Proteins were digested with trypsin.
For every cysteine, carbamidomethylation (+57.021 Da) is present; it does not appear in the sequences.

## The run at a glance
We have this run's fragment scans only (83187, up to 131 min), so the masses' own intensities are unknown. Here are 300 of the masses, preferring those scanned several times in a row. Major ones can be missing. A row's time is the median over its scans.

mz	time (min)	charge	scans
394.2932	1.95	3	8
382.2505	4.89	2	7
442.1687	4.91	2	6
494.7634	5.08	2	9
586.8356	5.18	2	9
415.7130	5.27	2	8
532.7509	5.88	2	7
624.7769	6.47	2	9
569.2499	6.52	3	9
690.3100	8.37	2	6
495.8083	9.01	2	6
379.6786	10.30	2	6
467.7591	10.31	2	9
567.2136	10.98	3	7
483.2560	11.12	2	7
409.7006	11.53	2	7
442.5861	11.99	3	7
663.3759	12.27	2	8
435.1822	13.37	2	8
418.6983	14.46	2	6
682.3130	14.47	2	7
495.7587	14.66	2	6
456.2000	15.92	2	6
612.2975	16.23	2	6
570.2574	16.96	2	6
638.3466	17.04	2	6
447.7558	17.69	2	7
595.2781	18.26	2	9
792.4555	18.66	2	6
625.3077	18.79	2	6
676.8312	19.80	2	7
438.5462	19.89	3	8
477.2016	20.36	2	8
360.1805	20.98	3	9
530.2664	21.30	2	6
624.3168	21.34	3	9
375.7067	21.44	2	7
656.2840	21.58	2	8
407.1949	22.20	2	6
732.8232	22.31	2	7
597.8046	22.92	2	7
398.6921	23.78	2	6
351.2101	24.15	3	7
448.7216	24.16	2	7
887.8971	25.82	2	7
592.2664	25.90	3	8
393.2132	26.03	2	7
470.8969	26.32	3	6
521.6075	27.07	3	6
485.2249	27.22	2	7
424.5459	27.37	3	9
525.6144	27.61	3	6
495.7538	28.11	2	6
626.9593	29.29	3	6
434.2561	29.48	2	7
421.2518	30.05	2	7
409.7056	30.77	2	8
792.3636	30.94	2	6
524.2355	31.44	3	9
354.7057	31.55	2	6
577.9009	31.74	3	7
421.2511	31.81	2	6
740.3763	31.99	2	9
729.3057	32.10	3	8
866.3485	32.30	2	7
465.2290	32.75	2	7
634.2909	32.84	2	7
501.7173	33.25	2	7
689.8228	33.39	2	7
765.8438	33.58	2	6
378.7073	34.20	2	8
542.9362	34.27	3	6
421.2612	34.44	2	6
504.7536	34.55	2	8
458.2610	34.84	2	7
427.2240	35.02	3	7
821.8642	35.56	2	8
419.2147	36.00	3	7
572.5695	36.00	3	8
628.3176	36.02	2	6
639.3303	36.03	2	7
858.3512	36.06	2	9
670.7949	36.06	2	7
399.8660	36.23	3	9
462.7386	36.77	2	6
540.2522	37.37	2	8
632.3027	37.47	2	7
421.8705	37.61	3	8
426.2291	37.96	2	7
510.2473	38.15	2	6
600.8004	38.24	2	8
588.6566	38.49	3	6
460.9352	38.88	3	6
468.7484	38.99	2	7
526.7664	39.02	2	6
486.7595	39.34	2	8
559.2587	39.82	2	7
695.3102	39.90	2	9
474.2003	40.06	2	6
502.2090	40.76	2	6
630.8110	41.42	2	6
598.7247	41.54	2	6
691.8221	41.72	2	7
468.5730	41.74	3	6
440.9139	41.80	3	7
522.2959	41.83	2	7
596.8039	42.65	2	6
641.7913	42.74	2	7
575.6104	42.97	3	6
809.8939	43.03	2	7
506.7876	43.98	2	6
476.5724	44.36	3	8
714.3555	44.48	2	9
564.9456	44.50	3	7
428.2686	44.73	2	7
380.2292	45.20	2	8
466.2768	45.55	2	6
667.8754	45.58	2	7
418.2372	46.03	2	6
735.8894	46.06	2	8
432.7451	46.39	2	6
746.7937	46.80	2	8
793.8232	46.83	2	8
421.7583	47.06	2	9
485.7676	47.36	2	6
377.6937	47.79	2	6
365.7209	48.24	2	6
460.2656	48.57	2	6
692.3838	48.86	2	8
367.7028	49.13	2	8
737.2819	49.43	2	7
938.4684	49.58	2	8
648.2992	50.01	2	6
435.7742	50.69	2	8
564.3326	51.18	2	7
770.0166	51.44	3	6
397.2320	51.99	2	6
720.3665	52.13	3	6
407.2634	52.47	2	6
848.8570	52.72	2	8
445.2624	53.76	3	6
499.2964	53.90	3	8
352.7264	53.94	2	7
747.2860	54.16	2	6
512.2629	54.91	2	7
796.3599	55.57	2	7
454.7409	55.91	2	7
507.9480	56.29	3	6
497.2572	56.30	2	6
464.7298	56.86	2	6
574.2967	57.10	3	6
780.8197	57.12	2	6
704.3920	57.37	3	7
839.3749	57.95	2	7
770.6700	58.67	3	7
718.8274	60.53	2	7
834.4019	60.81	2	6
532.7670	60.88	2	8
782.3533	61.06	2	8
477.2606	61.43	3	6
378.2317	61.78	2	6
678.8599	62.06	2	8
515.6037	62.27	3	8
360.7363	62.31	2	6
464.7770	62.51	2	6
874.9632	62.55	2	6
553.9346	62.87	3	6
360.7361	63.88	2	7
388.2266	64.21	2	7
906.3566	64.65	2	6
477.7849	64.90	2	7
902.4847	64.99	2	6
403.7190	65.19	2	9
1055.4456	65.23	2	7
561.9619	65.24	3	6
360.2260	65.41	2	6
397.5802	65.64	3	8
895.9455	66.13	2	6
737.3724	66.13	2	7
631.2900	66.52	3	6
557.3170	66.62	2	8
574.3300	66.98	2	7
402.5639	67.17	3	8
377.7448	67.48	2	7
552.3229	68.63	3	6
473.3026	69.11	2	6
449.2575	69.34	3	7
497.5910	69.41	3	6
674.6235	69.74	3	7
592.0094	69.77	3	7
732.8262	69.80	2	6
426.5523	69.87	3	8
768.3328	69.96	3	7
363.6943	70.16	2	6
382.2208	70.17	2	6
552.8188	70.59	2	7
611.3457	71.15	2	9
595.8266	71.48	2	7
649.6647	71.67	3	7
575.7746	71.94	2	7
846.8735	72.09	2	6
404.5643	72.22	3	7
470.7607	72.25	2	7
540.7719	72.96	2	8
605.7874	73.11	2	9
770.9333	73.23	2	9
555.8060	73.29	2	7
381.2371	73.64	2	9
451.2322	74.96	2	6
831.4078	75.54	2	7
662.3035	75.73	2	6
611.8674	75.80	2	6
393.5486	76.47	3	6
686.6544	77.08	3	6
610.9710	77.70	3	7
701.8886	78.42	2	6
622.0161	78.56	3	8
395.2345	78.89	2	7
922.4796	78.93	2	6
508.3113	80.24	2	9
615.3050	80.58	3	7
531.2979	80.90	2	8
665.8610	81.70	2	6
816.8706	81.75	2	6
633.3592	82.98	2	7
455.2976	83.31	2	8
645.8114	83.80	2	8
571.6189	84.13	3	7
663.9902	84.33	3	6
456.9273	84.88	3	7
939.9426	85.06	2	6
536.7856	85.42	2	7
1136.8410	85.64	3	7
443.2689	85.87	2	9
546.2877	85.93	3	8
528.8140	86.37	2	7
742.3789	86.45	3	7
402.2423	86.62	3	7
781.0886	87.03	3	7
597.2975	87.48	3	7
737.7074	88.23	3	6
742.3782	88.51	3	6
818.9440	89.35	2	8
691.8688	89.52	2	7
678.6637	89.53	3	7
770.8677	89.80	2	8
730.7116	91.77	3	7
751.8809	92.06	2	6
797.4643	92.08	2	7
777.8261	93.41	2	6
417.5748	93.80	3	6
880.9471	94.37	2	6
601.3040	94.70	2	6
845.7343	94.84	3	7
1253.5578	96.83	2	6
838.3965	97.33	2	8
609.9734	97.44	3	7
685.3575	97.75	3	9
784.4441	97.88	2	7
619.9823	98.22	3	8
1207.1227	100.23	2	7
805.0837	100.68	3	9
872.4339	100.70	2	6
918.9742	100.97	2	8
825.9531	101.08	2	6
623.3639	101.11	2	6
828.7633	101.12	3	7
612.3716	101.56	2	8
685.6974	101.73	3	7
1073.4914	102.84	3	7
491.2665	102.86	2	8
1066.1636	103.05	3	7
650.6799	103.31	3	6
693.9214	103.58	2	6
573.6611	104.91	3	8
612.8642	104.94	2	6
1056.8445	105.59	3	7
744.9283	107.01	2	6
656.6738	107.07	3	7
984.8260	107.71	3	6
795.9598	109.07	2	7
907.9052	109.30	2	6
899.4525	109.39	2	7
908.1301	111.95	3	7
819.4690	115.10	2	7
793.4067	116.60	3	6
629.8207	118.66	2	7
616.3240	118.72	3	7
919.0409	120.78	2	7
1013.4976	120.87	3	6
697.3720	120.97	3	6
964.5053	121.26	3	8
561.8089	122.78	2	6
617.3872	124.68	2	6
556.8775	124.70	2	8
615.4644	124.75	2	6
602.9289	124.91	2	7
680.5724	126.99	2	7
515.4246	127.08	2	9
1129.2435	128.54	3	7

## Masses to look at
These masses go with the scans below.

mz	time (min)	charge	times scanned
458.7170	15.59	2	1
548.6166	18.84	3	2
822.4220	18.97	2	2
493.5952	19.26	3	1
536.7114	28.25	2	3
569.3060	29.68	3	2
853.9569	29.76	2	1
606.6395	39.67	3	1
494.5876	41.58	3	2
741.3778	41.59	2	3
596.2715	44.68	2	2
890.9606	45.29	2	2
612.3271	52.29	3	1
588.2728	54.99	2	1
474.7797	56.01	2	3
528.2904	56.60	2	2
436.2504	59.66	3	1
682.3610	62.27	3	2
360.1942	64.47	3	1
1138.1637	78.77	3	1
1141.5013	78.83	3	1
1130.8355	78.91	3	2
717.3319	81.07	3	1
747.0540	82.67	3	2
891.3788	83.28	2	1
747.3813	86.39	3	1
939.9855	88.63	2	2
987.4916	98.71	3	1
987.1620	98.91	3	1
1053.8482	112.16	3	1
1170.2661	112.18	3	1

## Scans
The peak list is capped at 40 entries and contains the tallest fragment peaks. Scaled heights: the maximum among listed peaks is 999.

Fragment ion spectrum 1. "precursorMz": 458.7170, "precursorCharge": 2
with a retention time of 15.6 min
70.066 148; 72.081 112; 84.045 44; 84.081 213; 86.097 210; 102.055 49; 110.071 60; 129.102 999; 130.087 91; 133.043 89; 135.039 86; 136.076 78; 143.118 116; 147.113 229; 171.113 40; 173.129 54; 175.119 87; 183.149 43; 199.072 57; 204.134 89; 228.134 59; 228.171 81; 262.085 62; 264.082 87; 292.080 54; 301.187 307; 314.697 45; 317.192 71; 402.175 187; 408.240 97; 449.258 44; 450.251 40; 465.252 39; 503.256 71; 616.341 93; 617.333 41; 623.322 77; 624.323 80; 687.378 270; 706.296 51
Best hit: LPADCANR (55%) / HFEANNGK (20%) / other (25%)
The evidence is split between these peptides.
Fragment annotation (best match): P immonium = 70.066 | L/I immonium = 86.097 | C(cam) immonium = 133.043 | y1 = 175.119 | a2 = 183.149 | y7²⁺ = 402.175 | y6 = 706.296

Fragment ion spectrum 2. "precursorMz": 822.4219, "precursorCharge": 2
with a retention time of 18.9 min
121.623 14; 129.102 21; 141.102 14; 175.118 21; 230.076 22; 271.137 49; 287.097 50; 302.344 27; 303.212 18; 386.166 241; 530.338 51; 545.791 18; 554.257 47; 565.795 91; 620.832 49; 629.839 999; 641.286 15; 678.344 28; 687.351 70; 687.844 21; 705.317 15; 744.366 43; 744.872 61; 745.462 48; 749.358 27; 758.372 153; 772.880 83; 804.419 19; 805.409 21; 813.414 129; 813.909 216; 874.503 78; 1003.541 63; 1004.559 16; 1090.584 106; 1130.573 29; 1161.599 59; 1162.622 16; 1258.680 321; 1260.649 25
Best hit: VGNDPASEESKNLRK (99%)
Fragment annotation: a2 = 129.102 | internal ND = 230.076 | b3 = 271.137 | internal GND = 287.097 | y2 = 303.212 | b4 = 386.166 | y4 = 530.338 | y9²⁺ = 545.791 | b6 = 554.257 | y11-H2O²⁺ = 620.832 | y11²⁺ = 629.839 | b7 = 641.286 | y12-H2O²⁺ = 678.344 | y12²⁺ = 687.351 | y13²⁺ = 744.366 | y13²⁺+i = 744.872 | y6 = 745.462 | b14²⁺ = 749.358 | y14²⁺ = 772.880 | precursor-H2O²⁺ = 813.414 | precursor-NH3²⁺ = 813.909 | y7 = 874.503 | y8 = 1003.541 | y9 = 1090.584 | y10 = 1161.599 | y11 = 1258.680

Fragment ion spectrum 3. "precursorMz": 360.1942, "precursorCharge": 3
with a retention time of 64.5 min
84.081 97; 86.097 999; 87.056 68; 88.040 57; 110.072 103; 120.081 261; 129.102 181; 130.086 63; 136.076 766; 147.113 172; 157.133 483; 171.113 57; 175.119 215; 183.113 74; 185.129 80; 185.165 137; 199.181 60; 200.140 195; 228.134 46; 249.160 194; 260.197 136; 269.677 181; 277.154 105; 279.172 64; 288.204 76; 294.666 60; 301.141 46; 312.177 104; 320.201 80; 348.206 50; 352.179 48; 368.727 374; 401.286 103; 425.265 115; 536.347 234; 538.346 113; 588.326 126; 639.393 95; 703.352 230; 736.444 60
Best hit: YLVDYLHR (99%)
Fragment annotation: L/I immonium = 86.097 | D immonium = 88.040 | H immonium = 110.072 | Y immonium = 136.076 | y1 = 175.119 | a2 = 249.160 | b2 = 277.154 | y4²⁺ = 294.666 | y2 = 312.177 | y5²⁺ = 352.179 | y3 = 425.265 | y4 = 588.326 | y5 = 703.352
Further peaks fit a co-eluting peptide: NLLPTHILR (3+, m/z 359.56): b2 = 228.134 | y2 = 288.204 | y3 = 401.286 | y4 = 538.346 | y5 = 639.393 | y6 = 736.444

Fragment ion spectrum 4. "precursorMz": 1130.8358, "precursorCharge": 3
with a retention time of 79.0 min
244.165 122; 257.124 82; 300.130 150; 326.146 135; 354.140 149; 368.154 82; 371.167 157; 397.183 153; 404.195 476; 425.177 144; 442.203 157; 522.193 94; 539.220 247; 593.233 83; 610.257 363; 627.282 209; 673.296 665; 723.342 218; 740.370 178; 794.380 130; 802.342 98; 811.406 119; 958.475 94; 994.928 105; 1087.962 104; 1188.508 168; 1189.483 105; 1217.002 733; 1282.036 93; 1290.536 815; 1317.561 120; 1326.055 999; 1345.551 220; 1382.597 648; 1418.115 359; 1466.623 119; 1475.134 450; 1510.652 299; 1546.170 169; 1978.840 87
Best hit: GGGQAANALAFGNSWQEETRPGCGATEPGDCPK (99%)
Fragment annotation: y2 = 244.165 | internal GQA = 257.124 | b4 = 300.130 | b5-NH3 = 354.140 | b5 = 371.167 | y3 = 404.195 | b6-NH3 = 425.177 | b6 = 442.203 | b7-NH3 = 539.220 | b8-NH3 = 610.257 | b8 = 627.282 | y6 = 673.296 | b9-NH3 = 723.342 | b9 = 740.370 | b10-NH3 = 794.380 | y7 = 802.342 | b10 = 811.406 | b11 = 958.475 | y18²⁺ = 994.928 | y19²⁺ = 1087.962 | y21²⁺ = 1188.508 | y22²⁺ = 1217.002 | y23-NH3²⁺ = 1282.036 | y23²⁺ = 1290.536 | y24-NH3²⁺ = 1317.561 | y24²⁺ = 1326.055 | y13 = 1345.551 | y25²⁺ = 1382.597 | y26²⁺ = 1418.115 | y27-NH3²⁺ = 1466.623 | y27²⁺ = 1475.134 | y28²⁺ = 1510.652 | y29²⁺ = 1546.170

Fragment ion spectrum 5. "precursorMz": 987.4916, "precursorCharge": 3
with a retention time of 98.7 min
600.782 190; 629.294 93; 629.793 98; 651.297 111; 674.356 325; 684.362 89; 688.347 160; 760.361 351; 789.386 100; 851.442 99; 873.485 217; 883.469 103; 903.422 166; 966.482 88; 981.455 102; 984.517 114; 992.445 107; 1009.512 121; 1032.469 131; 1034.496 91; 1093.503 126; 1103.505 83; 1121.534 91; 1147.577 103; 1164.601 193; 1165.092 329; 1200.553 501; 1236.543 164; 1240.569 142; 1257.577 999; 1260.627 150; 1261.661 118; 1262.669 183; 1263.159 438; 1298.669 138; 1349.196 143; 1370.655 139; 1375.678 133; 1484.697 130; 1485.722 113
Best hit: AKQQLDAGATYLDVNIGPAENDGPELMK as its M+2 isotope (99%)
Fragment annotation: y11²⁺ = 600.782 | y12²⁺ = 629.294 | y12²⁺+i = 629.793 | y6 = 674.356 | b6 = 684.362 | b13²⁺ = 688.347 | y7 = 789.386 | b16²⁺ = 851.442 | b9 = 883.469 | y8 = 903.422 | b10 = 984.517 | y9 = 1032.469 | y10 = 1103.505 | b11 = 1147.577 | y11 = 1200.553 | y12-NH3 = 1240.569 | y12 = 1257.577 | y13 = 1370.655 | b13 = 1375.678 | y14 = 1484.697

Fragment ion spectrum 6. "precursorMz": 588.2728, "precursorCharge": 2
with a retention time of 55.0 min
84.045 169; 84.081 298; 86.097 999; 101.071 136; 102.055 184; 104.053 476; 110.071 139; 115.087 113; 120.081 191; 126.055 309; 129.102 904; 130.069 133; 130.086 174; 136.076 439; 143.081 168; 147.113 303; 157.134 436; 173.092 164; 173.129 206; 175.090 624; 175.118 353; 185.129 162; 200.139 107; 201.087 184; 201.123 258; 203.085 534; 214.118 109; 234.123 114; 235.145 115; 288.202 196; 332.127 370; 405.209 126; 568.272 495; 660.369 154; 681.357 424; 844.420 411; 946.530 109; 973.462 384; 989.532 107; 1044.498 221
Best hit: MAEYIYTER (99%)
Fragment annotation: E-H2O immonium = 84.045 | L/I immonium = 86.097 | E immonium = 102.055 | M immonium = 104.053 | Y immonium = 136.076 | internal AE-CO = 173.092 | a2 = 175.090 | y1 = 175.118 | internal AE = 201.087 | b2 = 203.085 | b3 = 332.127 | y3 = 405.209 | y4 = 568.272 | y5 = 681.357 | y6 = 844.420 | y7 = 973.462 | y8 = 1044.498

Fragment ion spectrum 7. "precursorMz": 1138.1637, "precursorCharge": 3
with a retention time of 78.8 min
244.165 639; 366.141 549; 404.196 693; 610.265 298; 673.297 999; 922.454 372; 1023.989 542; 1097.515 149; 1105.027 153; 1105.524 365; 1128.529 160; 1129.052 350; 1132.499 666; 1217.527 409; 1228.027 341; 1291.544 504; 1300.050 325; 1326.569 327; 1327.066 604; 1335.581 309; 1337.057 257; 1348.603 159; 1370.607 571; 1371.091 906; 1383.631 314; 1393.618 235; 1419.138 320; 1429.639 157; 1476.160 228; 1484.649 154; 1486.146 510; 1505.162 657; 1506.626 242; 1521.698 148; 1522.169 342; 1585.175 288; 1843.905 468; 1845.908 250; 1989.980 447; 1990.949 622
Best hit: GGGQAANALAFGNSWQEETRPGCGATEPGDCPK and a sodium ion in place of a proton (+21.982 Da), position not fixed by the fragments (40%) / other (60%)
Fragment annotation: y2 = 244.165 | y3 = 404.196 | b8-NH3 = 610.265 | y6 = 673.297 | precursor-NH3³⁺ = 1132.499 | y22²⁺ = 1228.027 | y24²⁺ = 1337.057 | b27²⁺ = 1370.607 | y25²⁺ = 1393.618 | b28²⁺ = 1419.138 | y14-NH3 = 1484.649 | y27²⁺ = 1486.146 | b30²⁺ = 1505.162 | y28²⁺ = 1521.698 | b31²⁺ = 1585.175

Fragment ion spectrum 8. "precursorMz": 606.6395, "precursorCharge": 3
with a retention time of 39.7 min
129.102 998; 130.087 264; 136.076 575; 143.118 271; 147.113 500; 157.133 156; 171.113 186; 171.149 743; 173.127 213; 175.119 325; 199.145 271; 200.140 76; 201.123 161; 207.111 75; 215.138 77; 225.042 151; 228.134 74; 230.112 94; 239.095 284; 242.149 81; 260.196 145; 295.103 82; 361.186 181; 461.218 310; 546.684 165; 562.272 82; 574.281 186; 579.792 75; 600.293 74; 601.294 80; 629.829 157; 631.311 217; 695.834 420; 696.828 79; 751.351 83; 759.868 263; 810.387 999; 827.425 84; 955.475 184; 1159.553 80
Best hit: VVTQEEVSRVETPGCK (90%)
Fragment annotation: y1-H2O = 129.102 | y1-NH3 = 130.087 | y1 = 147.113 | a2 = 171.149 | internal VT-CO = 173.127 | b2 = 199.145 | internal VT = 201.123 | internal TQ = 230.112 | y4 = 461.218 | y5 = 562.272 | y11²⁺ = 631.311 | y12²⁺ = 695.834 | y13-NH3²⁺ = 751.351 | y13²⁺ = 759.868 | y14²⁺ = 810.387

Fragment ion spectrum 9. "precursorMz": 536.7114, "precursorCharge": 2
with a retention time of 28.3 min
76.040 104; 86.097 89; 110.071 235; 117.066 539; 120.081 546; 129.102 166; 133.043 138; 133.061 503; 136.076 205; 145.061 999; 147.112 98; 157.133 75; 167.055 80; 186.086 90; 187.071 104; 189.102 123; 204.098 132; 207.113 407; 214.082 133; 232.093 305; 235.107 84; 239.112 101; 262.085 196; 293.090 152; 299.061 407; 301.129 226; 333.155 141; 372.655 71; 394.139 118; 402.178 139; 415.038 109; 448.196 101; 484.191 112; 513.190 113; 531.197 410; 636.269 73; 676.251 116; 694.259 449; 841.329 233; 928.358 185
Best hit: SGSFYHTCGG (99%)
Fragment annotation: y1 = 76.040 | H immonium = 110.071 | a2 = 117.066 | F immonium = 120.081 | C(cam) immonium = 133.043 | y2 = 133.061 | Y immonium = 136.076 | b2 = 145.061 | a3 = 204.098 | internal SF-CO = 207.113 | b3-H2O = 214.082 | b3 = 232.093 | internal SF = 235.107 | internal HT = 239.112 | internal TC = 262.085 | y3 = 293.090 | internal YH = 301.129 | y4 = 394.139 | internal YHT = 402.178 | internal FYH = 448.196 | y9-H2O²⁺ = 484.191 | y5-H2O = 513.190 | y5 = 531.197 | y6-H2O = 676.251 | y6 = 694.259 | y7 = 841.329 | y8 = 928.358

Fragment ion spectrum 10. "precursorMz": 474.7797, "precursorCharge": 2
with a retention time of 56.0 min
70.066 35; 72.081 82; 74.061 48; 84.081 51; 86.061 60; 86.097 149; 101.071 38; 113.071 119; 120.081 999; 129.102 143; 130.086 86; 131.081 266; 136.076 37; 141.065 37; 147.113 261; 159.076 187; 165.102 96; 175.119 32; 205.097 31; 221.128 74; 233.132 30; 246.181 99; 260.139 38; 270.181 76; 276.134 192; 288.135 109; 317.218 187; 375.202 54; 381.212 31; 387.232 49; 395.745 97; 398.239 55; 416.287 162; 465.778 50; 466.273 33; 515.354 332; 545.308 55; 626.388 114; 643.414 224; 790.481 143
Best hit: GTFQVVAVK (99%)
Fragment annotation: V immonium = 72.081 | T immonium = 74.061 | K-NH3 immonium = 84.081 | Q immonium = 101.071 | F immonium = 120.081 | y1-H2O = 129.102 | y1-NH3 = 130.086 | a2 = 131.081 | b2-H2O = 141.065 | y1 = 147.113 | b2 = 159.076 | y2 = 246.181 | internal VVA = 270.181 | internal FQ = 276.134 | b3-H2O = 288.135 | y3 = 317.218 | internal FQV = 375.202 | y7-NH3²⁺ = 387.232 | y7²⁺ = 395.745 | internal QVVA = 398.239 | y4 = 416.287 | precursor-H2O²⁺ = 465.778 | y5 = 515.354 | y6-NH3 = 626.388 | y6 = 643.414 | y7 = 790.481

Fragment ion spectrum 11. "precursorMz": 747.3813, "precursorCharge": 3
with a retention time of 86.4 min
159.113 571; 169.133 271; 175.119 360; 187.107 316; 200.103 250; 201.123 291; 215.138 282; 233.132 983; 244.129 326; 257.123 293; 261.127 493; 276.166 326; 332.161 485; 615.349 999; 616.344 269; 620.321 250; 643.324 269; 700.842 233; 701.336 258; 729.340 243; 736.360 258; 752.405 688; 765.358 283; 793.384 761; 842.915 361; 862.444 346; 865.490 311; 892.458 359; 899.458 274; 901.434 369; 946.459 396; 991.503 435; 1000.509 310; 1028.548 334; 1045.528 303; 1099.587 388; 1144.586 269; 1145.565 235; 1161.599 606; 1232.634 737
Best hit: SVGAQLVNAN[Deamidated]GEAYIHPLETR (98%)
Fragment annotation: a2 = 159.113 | y1 = 175.119 | b2 = 187.107 | internal AQ = 200.103 | b3 = 244.129 | internal GAQ = 257.123 | y2 = 276.166 | y5 = 615.349 | y11²⁺ = 643.324 | y12²⁺ = 700.842 | y13²⁺ = 736.360 | y6 = 752.405 | y14²⁺ = 793.384 | y15²⁺ = 842.915 | y7 = 865.490 | y16²⁺ = 899.458 | y8 = 1028.548 | y9 = 1099.587

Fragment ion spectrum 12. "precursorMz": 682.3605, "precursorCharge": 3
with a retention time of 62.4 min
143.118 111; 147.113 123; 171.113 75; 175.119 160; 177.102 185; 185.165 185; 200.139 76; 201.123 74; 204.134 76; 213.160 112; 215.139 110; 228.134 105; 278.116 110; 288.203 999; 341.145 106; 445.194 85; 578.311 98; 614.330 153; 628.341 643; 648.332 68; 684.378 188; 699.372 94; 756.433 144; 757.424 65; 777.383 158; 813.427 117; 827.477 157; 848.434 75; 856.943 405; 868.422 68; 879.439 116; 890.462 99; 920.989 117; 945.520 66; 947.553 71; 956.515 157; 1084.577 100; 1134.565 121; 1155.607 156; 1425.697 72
Best hit: GFKSDIEIAQEAKPQDIR (99%)
Fragment annotation: y1 = 175.119 | a2 = 177.102 | internal AK = 200.139 | y2 = 288.203 | internal PQD = 341.145 | internal SDIE = 445.194 | y10²⁺ = 578.311 | y16³⁺ = 614.330 | y5 = 628.341 | b6 = 648.332 | y12²⁺ = 699.372 | y6 = 756.433 | b7 = 777.383 | y14²⁺ = 813.427 | y7 = 827.477 | y15-NH3²⁺ = 848.434 | y15²⁺ = 856.943 | b16²⁺ = 879.439 | b8 = 890.462 | y16²⁺ = 920.989 | y8 = 956.515 | y9 = 1084.577 | y10 = 1155.607

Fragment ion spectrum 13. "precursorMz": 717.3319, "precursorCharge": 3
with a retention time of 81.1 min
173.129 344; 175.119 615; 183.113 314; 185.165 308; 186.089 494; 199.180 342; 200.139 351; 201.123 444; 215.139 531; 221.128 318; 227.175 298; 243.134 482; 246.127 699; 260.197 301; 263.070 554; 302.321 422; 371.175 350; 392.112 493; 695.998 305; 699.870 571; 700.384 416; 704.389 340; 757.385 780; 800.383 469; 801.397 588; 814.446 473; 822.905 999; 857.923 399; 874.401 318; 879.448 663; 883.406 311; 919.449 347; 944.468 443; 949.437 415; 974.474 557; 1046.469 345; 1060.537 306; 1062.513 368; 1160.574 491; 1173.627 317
Best hit: M[Oxidation]DELMDSLNSHLDKISER as its M+1 isotope (90%)
Fragment annotation: y1 = 175.119 | b2 = 263.070 | b3 = 392.112 | y12²⁺ = 699.870 | y13²⁺ = 757.385 | y14²⁺ = 822.905 | y15²⁺ = 879.448

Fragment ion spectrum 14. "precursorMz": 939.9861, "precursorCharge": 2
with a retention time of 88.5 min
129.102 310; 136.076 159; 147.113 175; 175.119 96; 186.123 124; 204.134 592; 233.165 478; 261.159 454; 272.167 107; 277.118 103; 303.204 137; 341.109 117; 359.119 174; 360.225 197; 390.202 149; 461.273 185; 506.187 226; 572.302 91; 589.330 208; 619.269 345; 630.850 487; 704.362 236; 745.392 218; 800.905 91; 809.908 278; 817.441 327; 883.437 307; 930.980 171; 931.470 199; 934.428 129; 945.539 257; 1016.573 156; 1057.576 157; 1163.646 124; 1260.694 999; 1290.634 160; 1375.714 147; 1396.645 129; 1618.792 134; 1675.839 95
Best hit: IFENDPFAKLDQTGVGK (99%)
Fragment annotation: y1-H2O = 129.102 | y1 = 147.113 | y2-H2O = 186.123 | y2 = 204.134 | a2 = 233.165 | b2 = 261.159 | internal FE = 277.118 | y3 = 303.204 | internal END-H2O = 341.109 | internal END = 359.119 | y4 = 360.225 | b3 = 390.202 | y5 = 461.273 | internal FEND = 506.187 | y6-NH3 = 572.302 | y6 = 589.330 | b5 = 619.269 | y12²⁺ = 630.850 | y7 = 704.362 | y14²⁺ = 745.392 | y15-H2O²⁺ = 800.905 | y15²⁺ = 809.908 | y8 = 817.441 | y16²⁺ = 883.437 | precursor-H2O²⁺ = 930.980 | precursor-NH3²⁺ = 931.470 | b8 = 934.428 | y9 = 945.539 | y10 = 1016.573 | y11 = 1163.646 | y12 = 1260.694 | b11 = 1290.634 | y13 = 1375.714 | y15 = 1618.792 | b15 = 1675.839

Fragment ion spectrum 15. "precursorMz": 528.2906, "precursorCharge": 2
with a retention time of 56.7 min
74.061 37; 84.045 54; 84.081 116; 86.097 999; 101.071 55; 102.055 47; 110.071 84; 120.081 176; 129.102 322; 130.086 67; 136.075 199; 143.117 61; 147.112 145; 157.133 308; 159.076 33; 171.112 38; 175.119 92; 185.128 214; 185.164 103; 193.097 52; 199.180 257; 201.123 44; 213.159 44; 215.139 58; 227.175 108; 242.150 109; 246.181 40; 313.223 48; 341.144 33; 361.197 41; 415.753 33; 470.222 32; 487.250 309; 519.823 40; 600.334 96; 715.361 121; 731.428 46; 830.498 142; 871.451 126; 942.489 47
Best hit: LAGVDIPNEK (99%)
Fragment annotation: E-H2O immonium = 84.045 | K-NH3 immonium = 84.081 | L/I immonium = 86.097 | E immonium = 102.055 | y1-H2O = 129.102 | y1-NH3 = 130.086 | y1 = 147.112 | a2 = 157.133 | b2 = 185.128 | b3 = 242.150 | internal PNE = 341.144 | y4-NH3 = 470.222 | y4 = 487.250 | y5 = 600.334 | y6 = 715.361 | y8 = 871.451 | y9 = 942.489

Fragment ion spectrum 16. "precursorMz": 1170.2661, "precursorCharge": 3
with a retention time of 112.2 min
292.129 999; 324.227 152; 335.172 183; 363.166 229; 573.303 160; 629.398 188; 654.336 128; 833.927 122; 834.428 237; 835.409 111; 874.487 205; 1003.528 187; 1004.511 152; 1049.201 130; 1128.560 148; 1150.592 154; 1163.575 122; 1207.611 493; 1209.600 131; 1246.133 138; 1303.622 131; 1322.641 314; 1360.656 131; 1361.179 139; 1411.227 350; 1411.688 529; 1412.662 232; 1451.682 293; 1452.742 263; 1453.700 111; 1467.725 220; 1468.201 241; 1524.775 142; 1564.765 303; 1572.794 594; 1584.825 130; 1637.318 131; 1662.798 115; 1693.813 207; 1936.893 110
Best hit: SFGAPLITNDGVSIAKEIELEDGFENMGAQIIK as its M+2 isotope (70%) / SFGAPLITN[Deamidated]DGVSIAKEIELEDGFENMGAQIIK as its M+1 isotope (30%)
Deamidation and a 13C precursor both add about 1 Da.
Fragment annotation (best match): b3 = 292.129 | internal PLI = 324.227 | a4 = 335.172 | b4 = 363.166 | b6 = 573.303 | y6 = 629.398 | y8 = 874.487 | y9 = 1003.528 | y10 = 1150.592 | y11 = 1207.611 | y23²⁺ = 1246.133 | y12 = 1322.641 | y13 = 1451.682 | y27²⁺ = 1467.725 | b28²⁺ = 1468.201 | y14 = 1564.765 | y29²⁺ = 1572.794 | y15 = 1693.813

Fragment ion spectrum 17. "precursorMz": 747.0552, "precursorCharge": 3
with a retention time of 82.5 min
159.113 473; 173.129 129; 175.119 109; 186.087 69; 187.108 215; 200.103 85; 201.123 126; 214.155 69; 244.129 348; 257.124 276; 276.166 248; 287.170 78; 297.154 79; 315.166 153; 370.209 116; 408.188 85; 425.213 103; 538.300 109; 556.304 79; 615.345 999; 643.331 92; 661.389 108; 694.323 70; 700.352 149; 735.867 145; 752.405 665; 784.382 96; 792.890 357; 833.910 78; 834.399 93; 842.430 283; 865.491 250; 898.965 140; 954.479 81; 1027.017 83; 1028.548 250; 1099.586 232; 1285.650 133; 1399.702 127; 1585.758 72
Relative to scan 11, this peptide measures about 0.98 Da lighter. The peaks in common include that scan's y1, y2, y5, y6, y7, y8, y9 and y11²⁺. Moved by the same mass, divided by the ion's charge: that scan's y12²⁺ to 700.352, y13²⁺ to 735.867, y14²⁺ to 792.890, y15²⁺ to 842.430, y16²⁺ to 898.965.
Best hit: SVGAQLVNANGEAYIHPLETR (99%)
Fragment annotation: a2 = 159.113 | y1 = 175.119 | internal NA = 186.087 | b2 = 187.108 | internal AQ = 200.103 | b3 = 244.129 | internal GAQ = 257.124 | y2 = 276.166 | a4 = 287.170 | b4-H2O = 297.154 | b4 = 315.166 | internal GAQL = 370.209 | b5-H2O = 425.213 | b6-H2O = 538.300 | b6 = 556.304 | y5 = 615.345 | y11²⁺ = 643.331 | y12²⁺ = 700.352 | y13²⁺ = 735.867 | y6 = 752.405 | y14-NH3²⁺ = 784.382 | y14²⁺ = 792.890 | y15-NH3²⁺ = 833.910 | y15²⁺ = 842.430 | y7 = 865.491 | y16²⁺ = 898.965 | y17-NH3²⁺ = 954.479 | y19²⁺ = 1027.017 | y8 = 1028.548 | y9 = 1099.586 | y11 = 1285.650 | y12 = 1399.702

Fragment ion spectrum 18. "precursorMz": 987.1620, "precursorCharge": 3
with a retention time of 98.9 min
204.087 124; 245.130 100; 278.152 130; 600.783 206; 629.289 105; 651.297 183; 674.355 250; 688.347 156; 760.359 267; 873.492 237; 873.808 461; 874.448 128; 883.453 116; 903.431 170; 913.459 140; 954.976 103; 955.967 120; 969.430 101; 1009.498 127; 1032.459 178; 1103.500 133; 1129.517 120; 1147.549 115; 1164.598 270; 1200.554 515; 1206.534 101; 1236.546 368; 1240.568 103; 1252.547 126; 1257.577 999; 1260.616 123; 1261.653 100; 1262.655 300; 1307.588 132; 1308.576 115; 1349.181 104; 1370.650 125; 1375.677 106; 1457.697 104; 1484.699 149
Best hit: AKQQLDAGATYLDVNIGPAENDGPELMK as its M+1 isotope (90%)
Fragment annotation: internal LM = 245.130 | y2 = 278.152 | y11²⁺ = 600.783 | y12²⁺ = 629.289 | y6 = 674.355 | b13²⁺ = 688.347 | b9 = 883.453 | y8 = 903.431 | b19-H2O²⁺ = 954.976 | y9 = 1032.459 | y10 = 1103.500 | y22-NH3²⁺ = 1129.517 | y11 = 1200.554 | y12-NH3 = 1240.568 | y12 = 1257.577 | y13 = 1370.650 | b13 = 1375.677 | y14 = 1484.699

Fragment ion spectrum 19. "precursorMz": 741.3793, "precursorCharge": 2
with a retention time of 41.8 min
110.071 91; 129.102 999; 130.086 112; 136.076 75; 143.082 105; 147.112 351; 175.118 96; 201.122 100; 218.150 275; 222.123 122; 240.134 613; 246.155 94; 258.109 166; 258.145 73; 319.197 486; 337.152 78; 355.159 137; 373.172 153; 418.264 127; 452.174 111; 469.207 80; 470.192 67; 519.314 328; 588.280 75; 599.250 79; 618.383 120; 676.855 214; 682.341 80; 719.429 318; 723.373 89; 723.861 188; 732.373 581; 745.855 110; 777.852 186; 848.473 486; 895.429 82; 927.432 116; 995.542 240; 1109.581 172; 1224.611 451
Best hit: EKDNFETVTVTAK (99%)
Fragment annotation: y1-H2O = 129.102 | y1-NH3 = 130.086 | y1 = 147.112 | y2-NH3 = 201.122 | y2 = 218.150 | b2-H2O = 240.134 | b2 = 258.145 | y3 = 319.197 | b3-H2O = 355.159 | b3 = 373.172 | y4 = 418.264 | b4-H2O = 469.207 | b4-NH3 = 470.192 | y5 = 519.314 | y6 = 618.383 | y12²⁺ = 676.855 | y7 = 719.429 | precursor-H2O²⁺ = 732.373 | y8 = 848.473 | y9 = 995.542 | y10 = 1109.581 | y11 = 1224.611

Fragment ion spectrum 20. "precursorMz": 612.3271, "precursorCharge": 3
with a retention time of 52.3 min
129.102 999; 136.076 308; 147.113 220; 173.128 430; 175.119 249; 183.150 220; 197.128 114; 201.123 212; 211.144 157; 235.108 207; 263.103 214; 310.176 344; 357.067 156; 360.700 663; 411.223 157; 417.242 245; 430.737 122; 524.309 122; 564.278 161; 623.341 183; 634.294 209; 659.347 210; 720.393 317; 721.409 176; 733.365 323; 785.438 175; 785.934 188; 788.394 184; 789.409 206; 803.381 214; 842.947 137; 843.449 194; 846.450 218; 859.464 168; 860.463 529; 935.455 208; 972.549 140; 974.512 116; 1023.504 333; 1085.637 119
Best hit: GRTFGDVLQPAKPEYR as its M+1 isotope (90%)
Fragment annotation: Y immonium = 136.076 | y1 = 175.119 | y7²⁺ = 430.737 | y4 = 564.278 | b6 = 634.294 | b7 = 733.365 | b8 = 846.450 | y7 = 860.463 | b9 = 974.512

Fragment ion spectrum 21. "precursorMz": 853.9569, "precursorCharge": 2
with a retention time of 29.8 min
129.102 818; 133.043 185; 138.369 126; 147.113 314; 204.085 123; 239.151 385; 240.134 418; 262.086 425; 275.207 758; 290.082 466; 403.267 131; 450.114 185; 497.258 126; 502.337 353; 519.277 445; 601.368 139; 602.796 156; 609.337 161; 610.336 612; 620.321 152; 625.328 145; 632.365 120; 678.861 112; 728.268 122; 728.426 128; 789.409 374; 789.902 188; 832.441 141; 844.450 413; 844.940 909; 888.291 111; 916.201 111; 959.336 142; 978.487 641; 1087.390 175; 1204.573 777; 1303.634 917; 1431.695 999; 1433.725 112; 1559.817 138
Best hit: YGATARPFNPEVQKK as its M+1 isotope (90%)
Fragment annotation: y1-H2O = 129.102 | y1 = 147.113 | y2 = 275.207 | y3 = 403.267 | y4 = 502.337 | b11²⁺ = 602.796 | b6 = 620.321 | y6 = 728.426 | precursor-H2O²⁺ = 844.450 | precursor-NH3²⁺ = 844.940 | b9 = 978.487 | b11 = 1204.573 | b12 = 1303.634 | b13 = 1431.695 | b14 = 1559.817

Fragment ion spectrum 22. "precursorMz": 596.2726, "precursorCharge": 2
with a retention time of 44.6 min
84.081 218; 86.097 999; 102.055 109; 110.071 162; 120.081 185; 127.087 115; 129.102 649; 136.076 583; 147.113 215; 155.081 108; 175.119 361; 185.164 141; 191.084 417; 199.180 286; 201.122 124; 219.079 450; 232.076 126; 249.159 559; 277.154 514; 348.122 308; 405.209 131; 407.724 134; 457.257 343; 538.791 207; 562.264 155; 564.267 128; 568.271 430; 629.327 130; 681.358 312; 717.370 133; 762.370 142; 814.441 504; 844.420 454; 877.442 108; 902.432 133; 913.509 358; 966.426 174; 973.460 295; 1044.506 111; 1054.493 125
Compared with scan 6, the neutral mass is about 16.00 Da heavier. Shared peaks include scan 6's y1, y3, y4, y5, y6, y7 and y8. Shifted by that mass: scan 6's b2 to 219.079, b3 to 348.122.
Best hit: M[Oxidation]AEYIYTER (99%)
Fragment annotation: L/I immonium = 86.097 | E immonium = 102.055 | Y immonium = 136.076 | b2-CH4SO = 155.081 | y1 = 175.119 | a2 = 191.084 | b2 = 219.079 | internal YI-CO = 249.159 | internal YI = 277.154 | b3 = 348.122 | y3 = 405.209 | y4 = 568.271 | y5 = 681.358 | y6 = 844.420 | y7 = 973.460 | y8 = 1044.506

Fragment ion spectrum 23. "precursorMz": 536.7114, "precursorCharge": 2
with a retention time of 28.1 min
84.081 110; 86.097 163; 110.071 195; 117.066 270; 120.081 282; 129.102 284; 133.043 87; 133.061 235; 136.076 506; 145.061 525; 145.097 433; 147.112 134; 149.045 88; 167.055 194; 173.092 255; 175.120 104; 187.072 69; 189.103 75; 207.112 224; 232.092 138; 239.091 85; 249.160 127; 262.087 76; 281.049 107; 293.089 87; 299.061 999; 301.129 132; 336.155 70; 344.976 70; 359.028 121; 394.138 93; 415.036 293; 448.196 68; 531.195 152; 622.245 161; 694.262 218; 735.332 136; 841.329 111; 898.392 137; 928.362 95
The same precursor as scan 9 and at about the same time. The peaks in common include that scan's b3, y2, y3, y4, y5, y6, y7 and y8.
Best hit: SGSFYHTCGG (99%)
Fragment annotation: H immonium = 110.071 | a2 = 117.066 | F immonium = 120.081 | C(cam) immonium = 133.043 | y2 = 133.061 | Y immonium = 136.076 | b2 = 145.061 | b3 = 232.092 | y3 = 293.089 | y4 = 394.138 | internal FYH = 448.196 | y5 = 531.195 | y6 = 694.262 | y7 = 841.329 | y8 = 928.362

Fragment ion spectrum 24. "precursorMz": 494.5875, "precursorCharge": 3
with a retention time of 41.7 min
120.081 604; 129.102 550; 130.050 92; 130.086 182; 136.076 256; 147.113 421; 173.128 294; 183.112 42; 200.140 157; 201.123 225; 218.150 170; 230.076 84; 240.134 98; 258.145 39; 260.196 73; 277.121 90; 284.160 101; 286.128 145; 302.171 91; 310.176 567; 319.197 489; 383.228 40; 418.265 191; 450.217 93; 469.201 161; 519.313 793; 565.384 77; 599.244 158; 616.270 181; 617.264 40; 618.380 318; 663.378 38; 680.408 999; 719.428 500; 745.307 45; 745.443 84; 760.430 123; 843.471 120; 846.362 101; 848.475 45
The same neutral mass as scan 19, at another charge and at about the same time. Recurring here: scan 19's y1, y2, y3, y4, y5, y6, y7 and y8.
Best hit: EKDNFETVTVTAK (99%)
Fragment annotation: F immonium = 120.081 | y1-H2O = 129.102 | y1-NH3 = 130.086 | y1 = 147.113 | y2-H2O = 200.140 | y2-NH3 = 201.123 | y2 = 218.150 | internal DN = 230.076 | b2-H2O = 240.134 | b2 = 258.145 | y3-NH3 = 302.171 | y3 = 319.197 | y4 = 418.265 | b4-H2O = 469.201 | y5 = 519.313 | b5-H2O = 616.270 | y6 = 618.380 | y7 = 719.428 | b7-H2O = 846.362 | y8 = 848.475

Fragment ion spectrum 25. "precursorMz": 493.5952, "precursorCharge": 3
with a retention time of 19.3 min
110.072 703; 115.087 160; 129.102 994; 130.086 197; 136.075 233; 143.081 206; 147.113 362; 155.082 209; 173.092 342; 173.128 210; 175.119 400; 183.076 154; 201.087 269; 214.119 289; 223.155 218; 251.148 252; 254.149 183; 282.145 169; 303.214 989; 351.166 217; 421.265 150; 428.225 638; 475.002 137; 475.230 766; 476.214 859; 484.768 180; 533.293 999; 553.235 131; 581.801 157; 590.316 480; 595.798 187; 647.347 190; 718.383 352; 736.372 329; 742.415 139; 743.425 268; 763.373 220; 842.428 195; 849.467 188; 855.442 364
Best hit: EAVNPIHAGTADKR (99%)
Fragment annotation: H immonium = 110.072 | a2 = 173.092 | y1 = 175.119 | b2-H2O = 183.076 | b2 = 201.087 | internal VN = 214.119 | internal IH-CO = 223.155 | internal IH = 251.148 | b3-H2O = 282.145 | y2 = 303.214 | y8²⁺ = 428.225 | y9²⁺ = 484.768 | y10²⁺ = 533.293 | y11-NH3²⁺ = 581.801 | y6 = 647.347 | y7 = 718.383 | y8 = 855.442

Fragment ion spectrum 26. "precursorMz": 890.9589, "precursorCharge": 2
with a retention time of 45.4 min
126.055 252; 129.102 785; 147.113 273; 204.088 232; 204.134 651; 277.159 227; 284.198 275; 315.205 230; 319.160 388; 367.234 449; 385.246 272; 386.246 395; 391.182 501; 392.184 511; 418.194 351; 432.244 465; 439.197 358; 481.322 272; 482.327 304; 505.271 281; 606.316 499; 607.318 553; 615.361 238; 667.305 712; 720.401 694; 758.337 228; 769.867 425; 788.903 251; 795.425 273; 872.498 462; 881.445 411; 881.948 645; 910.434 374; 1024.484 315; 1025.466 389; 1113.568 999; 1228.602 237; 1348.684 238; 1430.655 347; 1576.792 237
Best hit: KLCVTAGIKDIDM[Oxidation]DGK as its M+1 isotope (35%) / other (65%)
Fragment annotation: y1-H2O = 129.102 | y1 = 147.113 | y2 = 204.134 | y3 = 319.160 | y14²⁺ = 769.867 | b14²⁺ = 788.903 | precursor-H2O²⁺ = 881.445 | precursor-NH3²⁺ = 881.948 | b14 = 1576.792

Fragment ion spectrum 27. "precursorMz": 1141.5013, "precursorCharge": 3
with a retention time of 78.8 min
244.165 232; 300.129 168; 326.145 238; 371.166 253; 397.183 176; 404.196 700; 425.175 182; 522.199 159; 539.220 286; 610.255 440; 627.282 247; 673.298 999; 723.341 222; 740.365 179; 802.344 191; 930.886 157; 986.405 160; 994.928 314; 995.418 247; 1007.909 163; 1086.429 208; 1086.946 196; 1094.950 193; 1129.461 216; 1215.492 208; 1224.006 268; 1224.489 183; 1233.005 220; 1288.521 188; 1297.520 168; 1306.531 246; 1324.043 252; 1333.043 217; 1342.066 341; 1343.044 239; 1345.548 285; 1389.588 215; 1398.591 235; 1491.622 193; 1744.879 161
Best hit: GGGQAANALAFGNSW[Dioxidation]QEETRPGCGATEPGDCPK (35%) / other (65%)
Fragment annotation: y2 = 244.165 | b4 = 300.129 | b5 = 371.166 | y3 = 404.196 | b6-NH3 = 425.175 | b7-NH3 = 539.220 | b8-NH3 = 610.255 | b8 = 627.282 | y6 = 673.298 | b9-NH3 = 723.341 | b9 = 740.365 | y7 = 802.344 | y17²⁺ = 930.886 | y18-NH3²⁺ = 986.405 | y18²⁺ = 994.928 | y19-H2O²⁺ = 1094.950 | y22-H2O²⁺ = 1224.006 | y22-NH3²⁺ = 1224.489 | y22²⁺ = 1233.005 | y23-H2O²⁺ = 1297.520 | y23²⁺ = 1306.531 | y24-H2O²⁺ = 1333.043 | y24²⁺ = 1342.066 | y13 = 1345.548 | y25-H2O²⁺ = 1389.588 | y25²⁺ = 1398.591

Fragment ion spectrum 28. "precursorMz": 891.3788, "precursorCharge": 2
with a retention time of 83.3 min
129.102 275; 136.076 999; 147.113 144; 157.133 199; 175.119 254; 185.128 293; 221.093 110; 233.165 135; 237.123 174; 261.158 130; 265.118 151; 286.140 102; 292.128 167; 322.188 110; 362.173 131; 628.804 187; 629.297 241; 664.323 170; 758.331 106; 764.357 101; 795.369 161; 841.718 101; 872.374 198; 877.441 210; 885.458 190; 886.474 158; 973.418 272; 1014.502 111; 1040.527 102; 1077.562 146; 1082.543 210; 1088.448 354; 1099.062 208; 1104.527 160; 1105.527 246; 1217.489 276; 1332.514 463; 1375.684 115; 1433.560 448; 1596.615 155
Best hit: IAYTDEDTNECFFR as its M+1 isotope (99%)
Fragment annotation: Y immonium = 136.076 | a2 = 157.133 | y1 = 175.119 | b2 = 185.128 | internal YT-CO = 237.123 | internal YT = 265.118 | y2 = 322.188 | y5 = 758.331 | y6 = 872.374 | y7 = 973.418 | y8 = 1088.448 | y9 = 1217.489 | y10 = 1332.514 | y11 = 1433.560 | y12 = 1596.615

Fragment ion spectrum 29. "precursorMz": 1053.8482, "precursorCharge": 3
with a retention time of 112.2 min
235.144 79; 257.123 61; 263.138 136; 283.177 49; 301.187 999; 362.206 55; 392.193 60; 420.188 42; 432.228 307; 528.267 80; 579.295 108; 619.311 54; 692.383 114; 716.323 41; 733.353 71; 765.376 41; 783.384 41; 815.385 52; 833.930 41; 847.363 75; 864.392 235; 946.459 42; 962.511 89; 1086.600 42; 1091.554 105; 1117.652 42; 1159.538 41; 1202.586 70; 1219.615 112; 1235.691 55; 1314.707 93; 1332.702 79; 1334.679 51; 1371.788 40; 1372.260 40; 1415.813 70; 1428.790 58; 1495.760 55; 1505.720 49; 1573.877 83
Best hit: YVVEGANMPTTLDATTYLQENGVLFMPGK (99%)
Fragment annotation: a2 = 235.144 | b2 = 263.138 | y3-H2O = 283.177 | y3 = 301.187 | b3 = 362.206 | y4 = 432.228 | internal PTTLD = 528.267 | y5 = 579.295 | b6 = 619.311 | y6 = 692.383 | b7-NH3 = 716.323 | b7 = 733.353 | b8-NH3 = 847.363 | b8 = 864.392 | y9 = 962.511 | y10 = 1091.554 | y11-NH3 = 1202.586 | y11 = 1219.615 | y12 = 1332.702 | y13 = 1495.760

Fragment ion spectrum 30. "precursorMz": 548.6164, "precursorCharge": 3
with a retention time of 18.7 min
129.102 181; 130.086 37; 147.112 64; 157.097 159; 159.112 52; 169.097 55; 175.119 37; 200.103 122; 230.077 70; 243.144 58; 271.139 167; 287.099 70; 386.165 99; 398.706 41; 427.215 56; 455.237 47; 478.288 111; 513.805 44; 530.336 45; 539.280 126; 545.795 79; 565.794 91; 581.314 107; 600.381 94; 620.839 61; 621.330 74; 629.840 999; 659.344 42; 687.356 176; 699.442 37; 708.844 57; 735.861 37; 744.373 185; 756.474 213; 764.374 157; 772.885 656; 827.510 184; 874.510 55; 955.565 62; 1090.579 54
The same neutral mass as scan 2, in a different charge state and at about the same time. Shared peaks include that scan's y4, y7, y9, y9²⁺, y11²⁺, y12²⁺, y13²⁺ and y14²⁺.
Best hit: VGNDPASEESKNLRK (99%)
Fragment annotation: a2 = 129.102 | y1-NH3 = 130.086 | y1 = 147.112 | b2 = 157.097 | internal PA = 169.097 | internal ND = 230.077 | a3 = 243.144 | b3 = 271.139 | internal GND = 287.099 | b4 = 386.165 | y4 = 530.336 | y9²⁺ = 545.795 | y10²⁺ = 581.314 | y11-H2O²⁺ = 620.839 | y11-NH3²⁺ = 621.330 | y11²⁺ = 629.840 | y12²⁺ = 687.356 | y13-NH3²⁺ = 735.861 | y13²⁺ = 744.373 | y14-NH3²⁺ = 764.374 | y14²⁺ = 772.885 | y7 = 874.510 | y9 = 1090.579

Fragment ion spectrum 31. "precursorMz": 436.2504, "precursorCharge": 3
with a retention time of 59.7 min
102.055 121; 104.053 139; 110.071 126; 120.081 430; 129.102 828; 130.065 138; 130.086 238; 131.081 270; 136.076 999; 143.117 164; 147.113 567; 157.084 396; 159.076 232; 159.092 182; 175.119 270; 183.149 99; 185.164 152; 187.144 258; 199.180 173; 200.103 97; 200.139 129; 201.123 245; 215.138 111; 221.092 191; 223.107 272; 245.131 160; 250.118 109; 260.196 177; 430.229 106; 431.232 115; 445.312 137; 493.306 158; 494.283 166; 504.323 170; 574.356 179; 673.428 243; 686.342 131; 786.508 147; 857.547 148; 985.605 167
Best hit: ASYGAALVELGKK (99%)
Fragment annotation: E immonium = 102.055 | y1-H2O = 129.102 | y1-NH3 = 130.086 | a2 = 131.081 | Y immonium = 136.076 | y1 = 147.113 | b2 = 159.076 | internal GAA = 200.103 | y4 = 445.312 | y10²⁺ = 493.306 | y5 = 574.356 | y6 = 673.428 | y7 = 786.508 | y8 = 857.547 | y10 = 985.605

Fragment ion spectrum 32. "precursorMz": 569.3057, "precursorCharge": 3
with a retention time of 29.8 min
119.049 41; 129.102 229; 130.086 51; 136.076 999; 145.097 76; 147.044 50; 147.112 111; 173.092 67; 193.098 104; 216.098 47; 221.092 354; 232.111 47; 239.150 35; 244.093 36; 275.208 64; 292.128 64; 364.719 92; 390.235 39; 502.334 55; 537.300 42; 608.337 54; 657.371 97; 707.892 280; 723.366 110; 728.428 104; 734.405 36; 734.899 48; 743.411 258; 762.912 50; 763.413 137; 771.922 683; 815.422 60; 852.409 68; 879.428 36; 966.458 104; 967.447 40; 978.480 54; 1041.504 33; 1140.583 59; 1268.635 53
Best hit: YGATARPFNPEVQKK (99%)
Fragment annotation: y1-H2O = 129.102 | y1-NH3 = 130.086 | Y immonium = 136.076 | internal AT-CO = 145.097 | y1 = 147.112 | internal AT = 173.092 | a2 = 193.098 | b2 = 221.092 | y2 = 275.208 | b3 = 292.128 | y6²⁺ = 364.719 | y4 = 502.334 | y11²⁺ = 657.371 | y12²⁺ = 707.892 | y6 = 728.428 | y13-H2O²⁺ = 734.405 | y13-NH3²⁺ = 734.899 | y13²⁺ = 743.411 | y14-H2O²⁺ = 762.912 | y14-NH3²⁺ = 763.413 | y14²⁺ = 771.922 | b9 = 978.480

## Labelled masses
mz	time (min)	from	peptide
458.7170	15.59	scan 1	LPADCANR (uncertain)
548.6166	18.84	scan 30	VGNDPASEESKNLRK
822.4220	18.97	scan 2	VGNDPASEESKNLRK
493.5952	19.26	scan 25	EAVNPIHAGTADKR
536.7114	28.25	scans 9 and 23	SGSFYHTCGG
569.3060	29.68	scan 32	YGATARPFNPEVQKK
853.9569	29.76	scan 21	YGATARPFNPEVQKK as its M+1 isotope
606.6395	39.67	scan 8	VVTQEEVSRVETPGCK
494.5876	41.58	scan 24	EKDNFETVTVTAK
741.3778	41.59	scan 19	EKDNFETVTVTAK
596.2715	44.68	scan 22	M[Oxidation]AEYIYTER
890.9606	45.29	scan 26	KLCVTAGIKDIDM[Oxidation]DGK as its M+1 isotope (only a guess)
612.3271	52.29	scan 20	GRTFGDVLQPAKPEYR as its M+1 isotope
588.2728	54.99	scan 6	MAEYIYTER
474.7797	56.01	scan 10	GTFQVVAVK
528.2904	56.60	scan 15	LAGVDIPNEK
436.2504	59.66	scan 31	ASYGAALVELGKK
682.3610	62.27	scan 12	GFKSDIEIAQEAKPQDIR
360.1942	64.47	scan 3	YLVDYLHR
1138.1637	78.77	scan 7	GGGQAANALAFGNSWQEETRPGCGATEPGDCPK + a sodium ion in place of a proton (+21.982 Da) (site open) (only a guess)
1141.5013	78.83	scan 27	GGGQAANALAFGNSW[Dioxidation]QEETRPGCGATEPGDCPK (only a guess)
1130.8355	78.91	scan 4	GGGQAANALAFGNSWQEETRPGCGATEPGDCPK
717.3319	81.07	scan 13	M[Oxidation]DELMDSLNSHLDKISER as its M+1 isotope
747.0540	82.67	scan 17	SVGAQLVNANGEAYIHPLETR
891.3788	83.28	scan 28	IAYTDEDTNECFFR as its M+1 isotope
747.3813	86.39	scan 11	SVGAQLVNAN[Deamidated]GEAYIHPLETR
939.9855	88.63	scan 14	IFENDPFAKLDQTGVGK
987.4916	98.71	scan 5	AKQQLDAGATYLDVNIGPAENDGPELMK as its M+2 isotope
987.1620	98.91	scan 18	AKQQLDAGATYLDVNIGPAENDGPELMK as its M+1 isotope
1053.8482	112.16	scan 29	YVVEGANMPTTLDATTYLQENGVLFMPGK
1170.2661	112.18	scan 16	SFGAPLITNDGVSIAKEIELEDGFENMGAQIIK as its M+2 isotope (uncertain)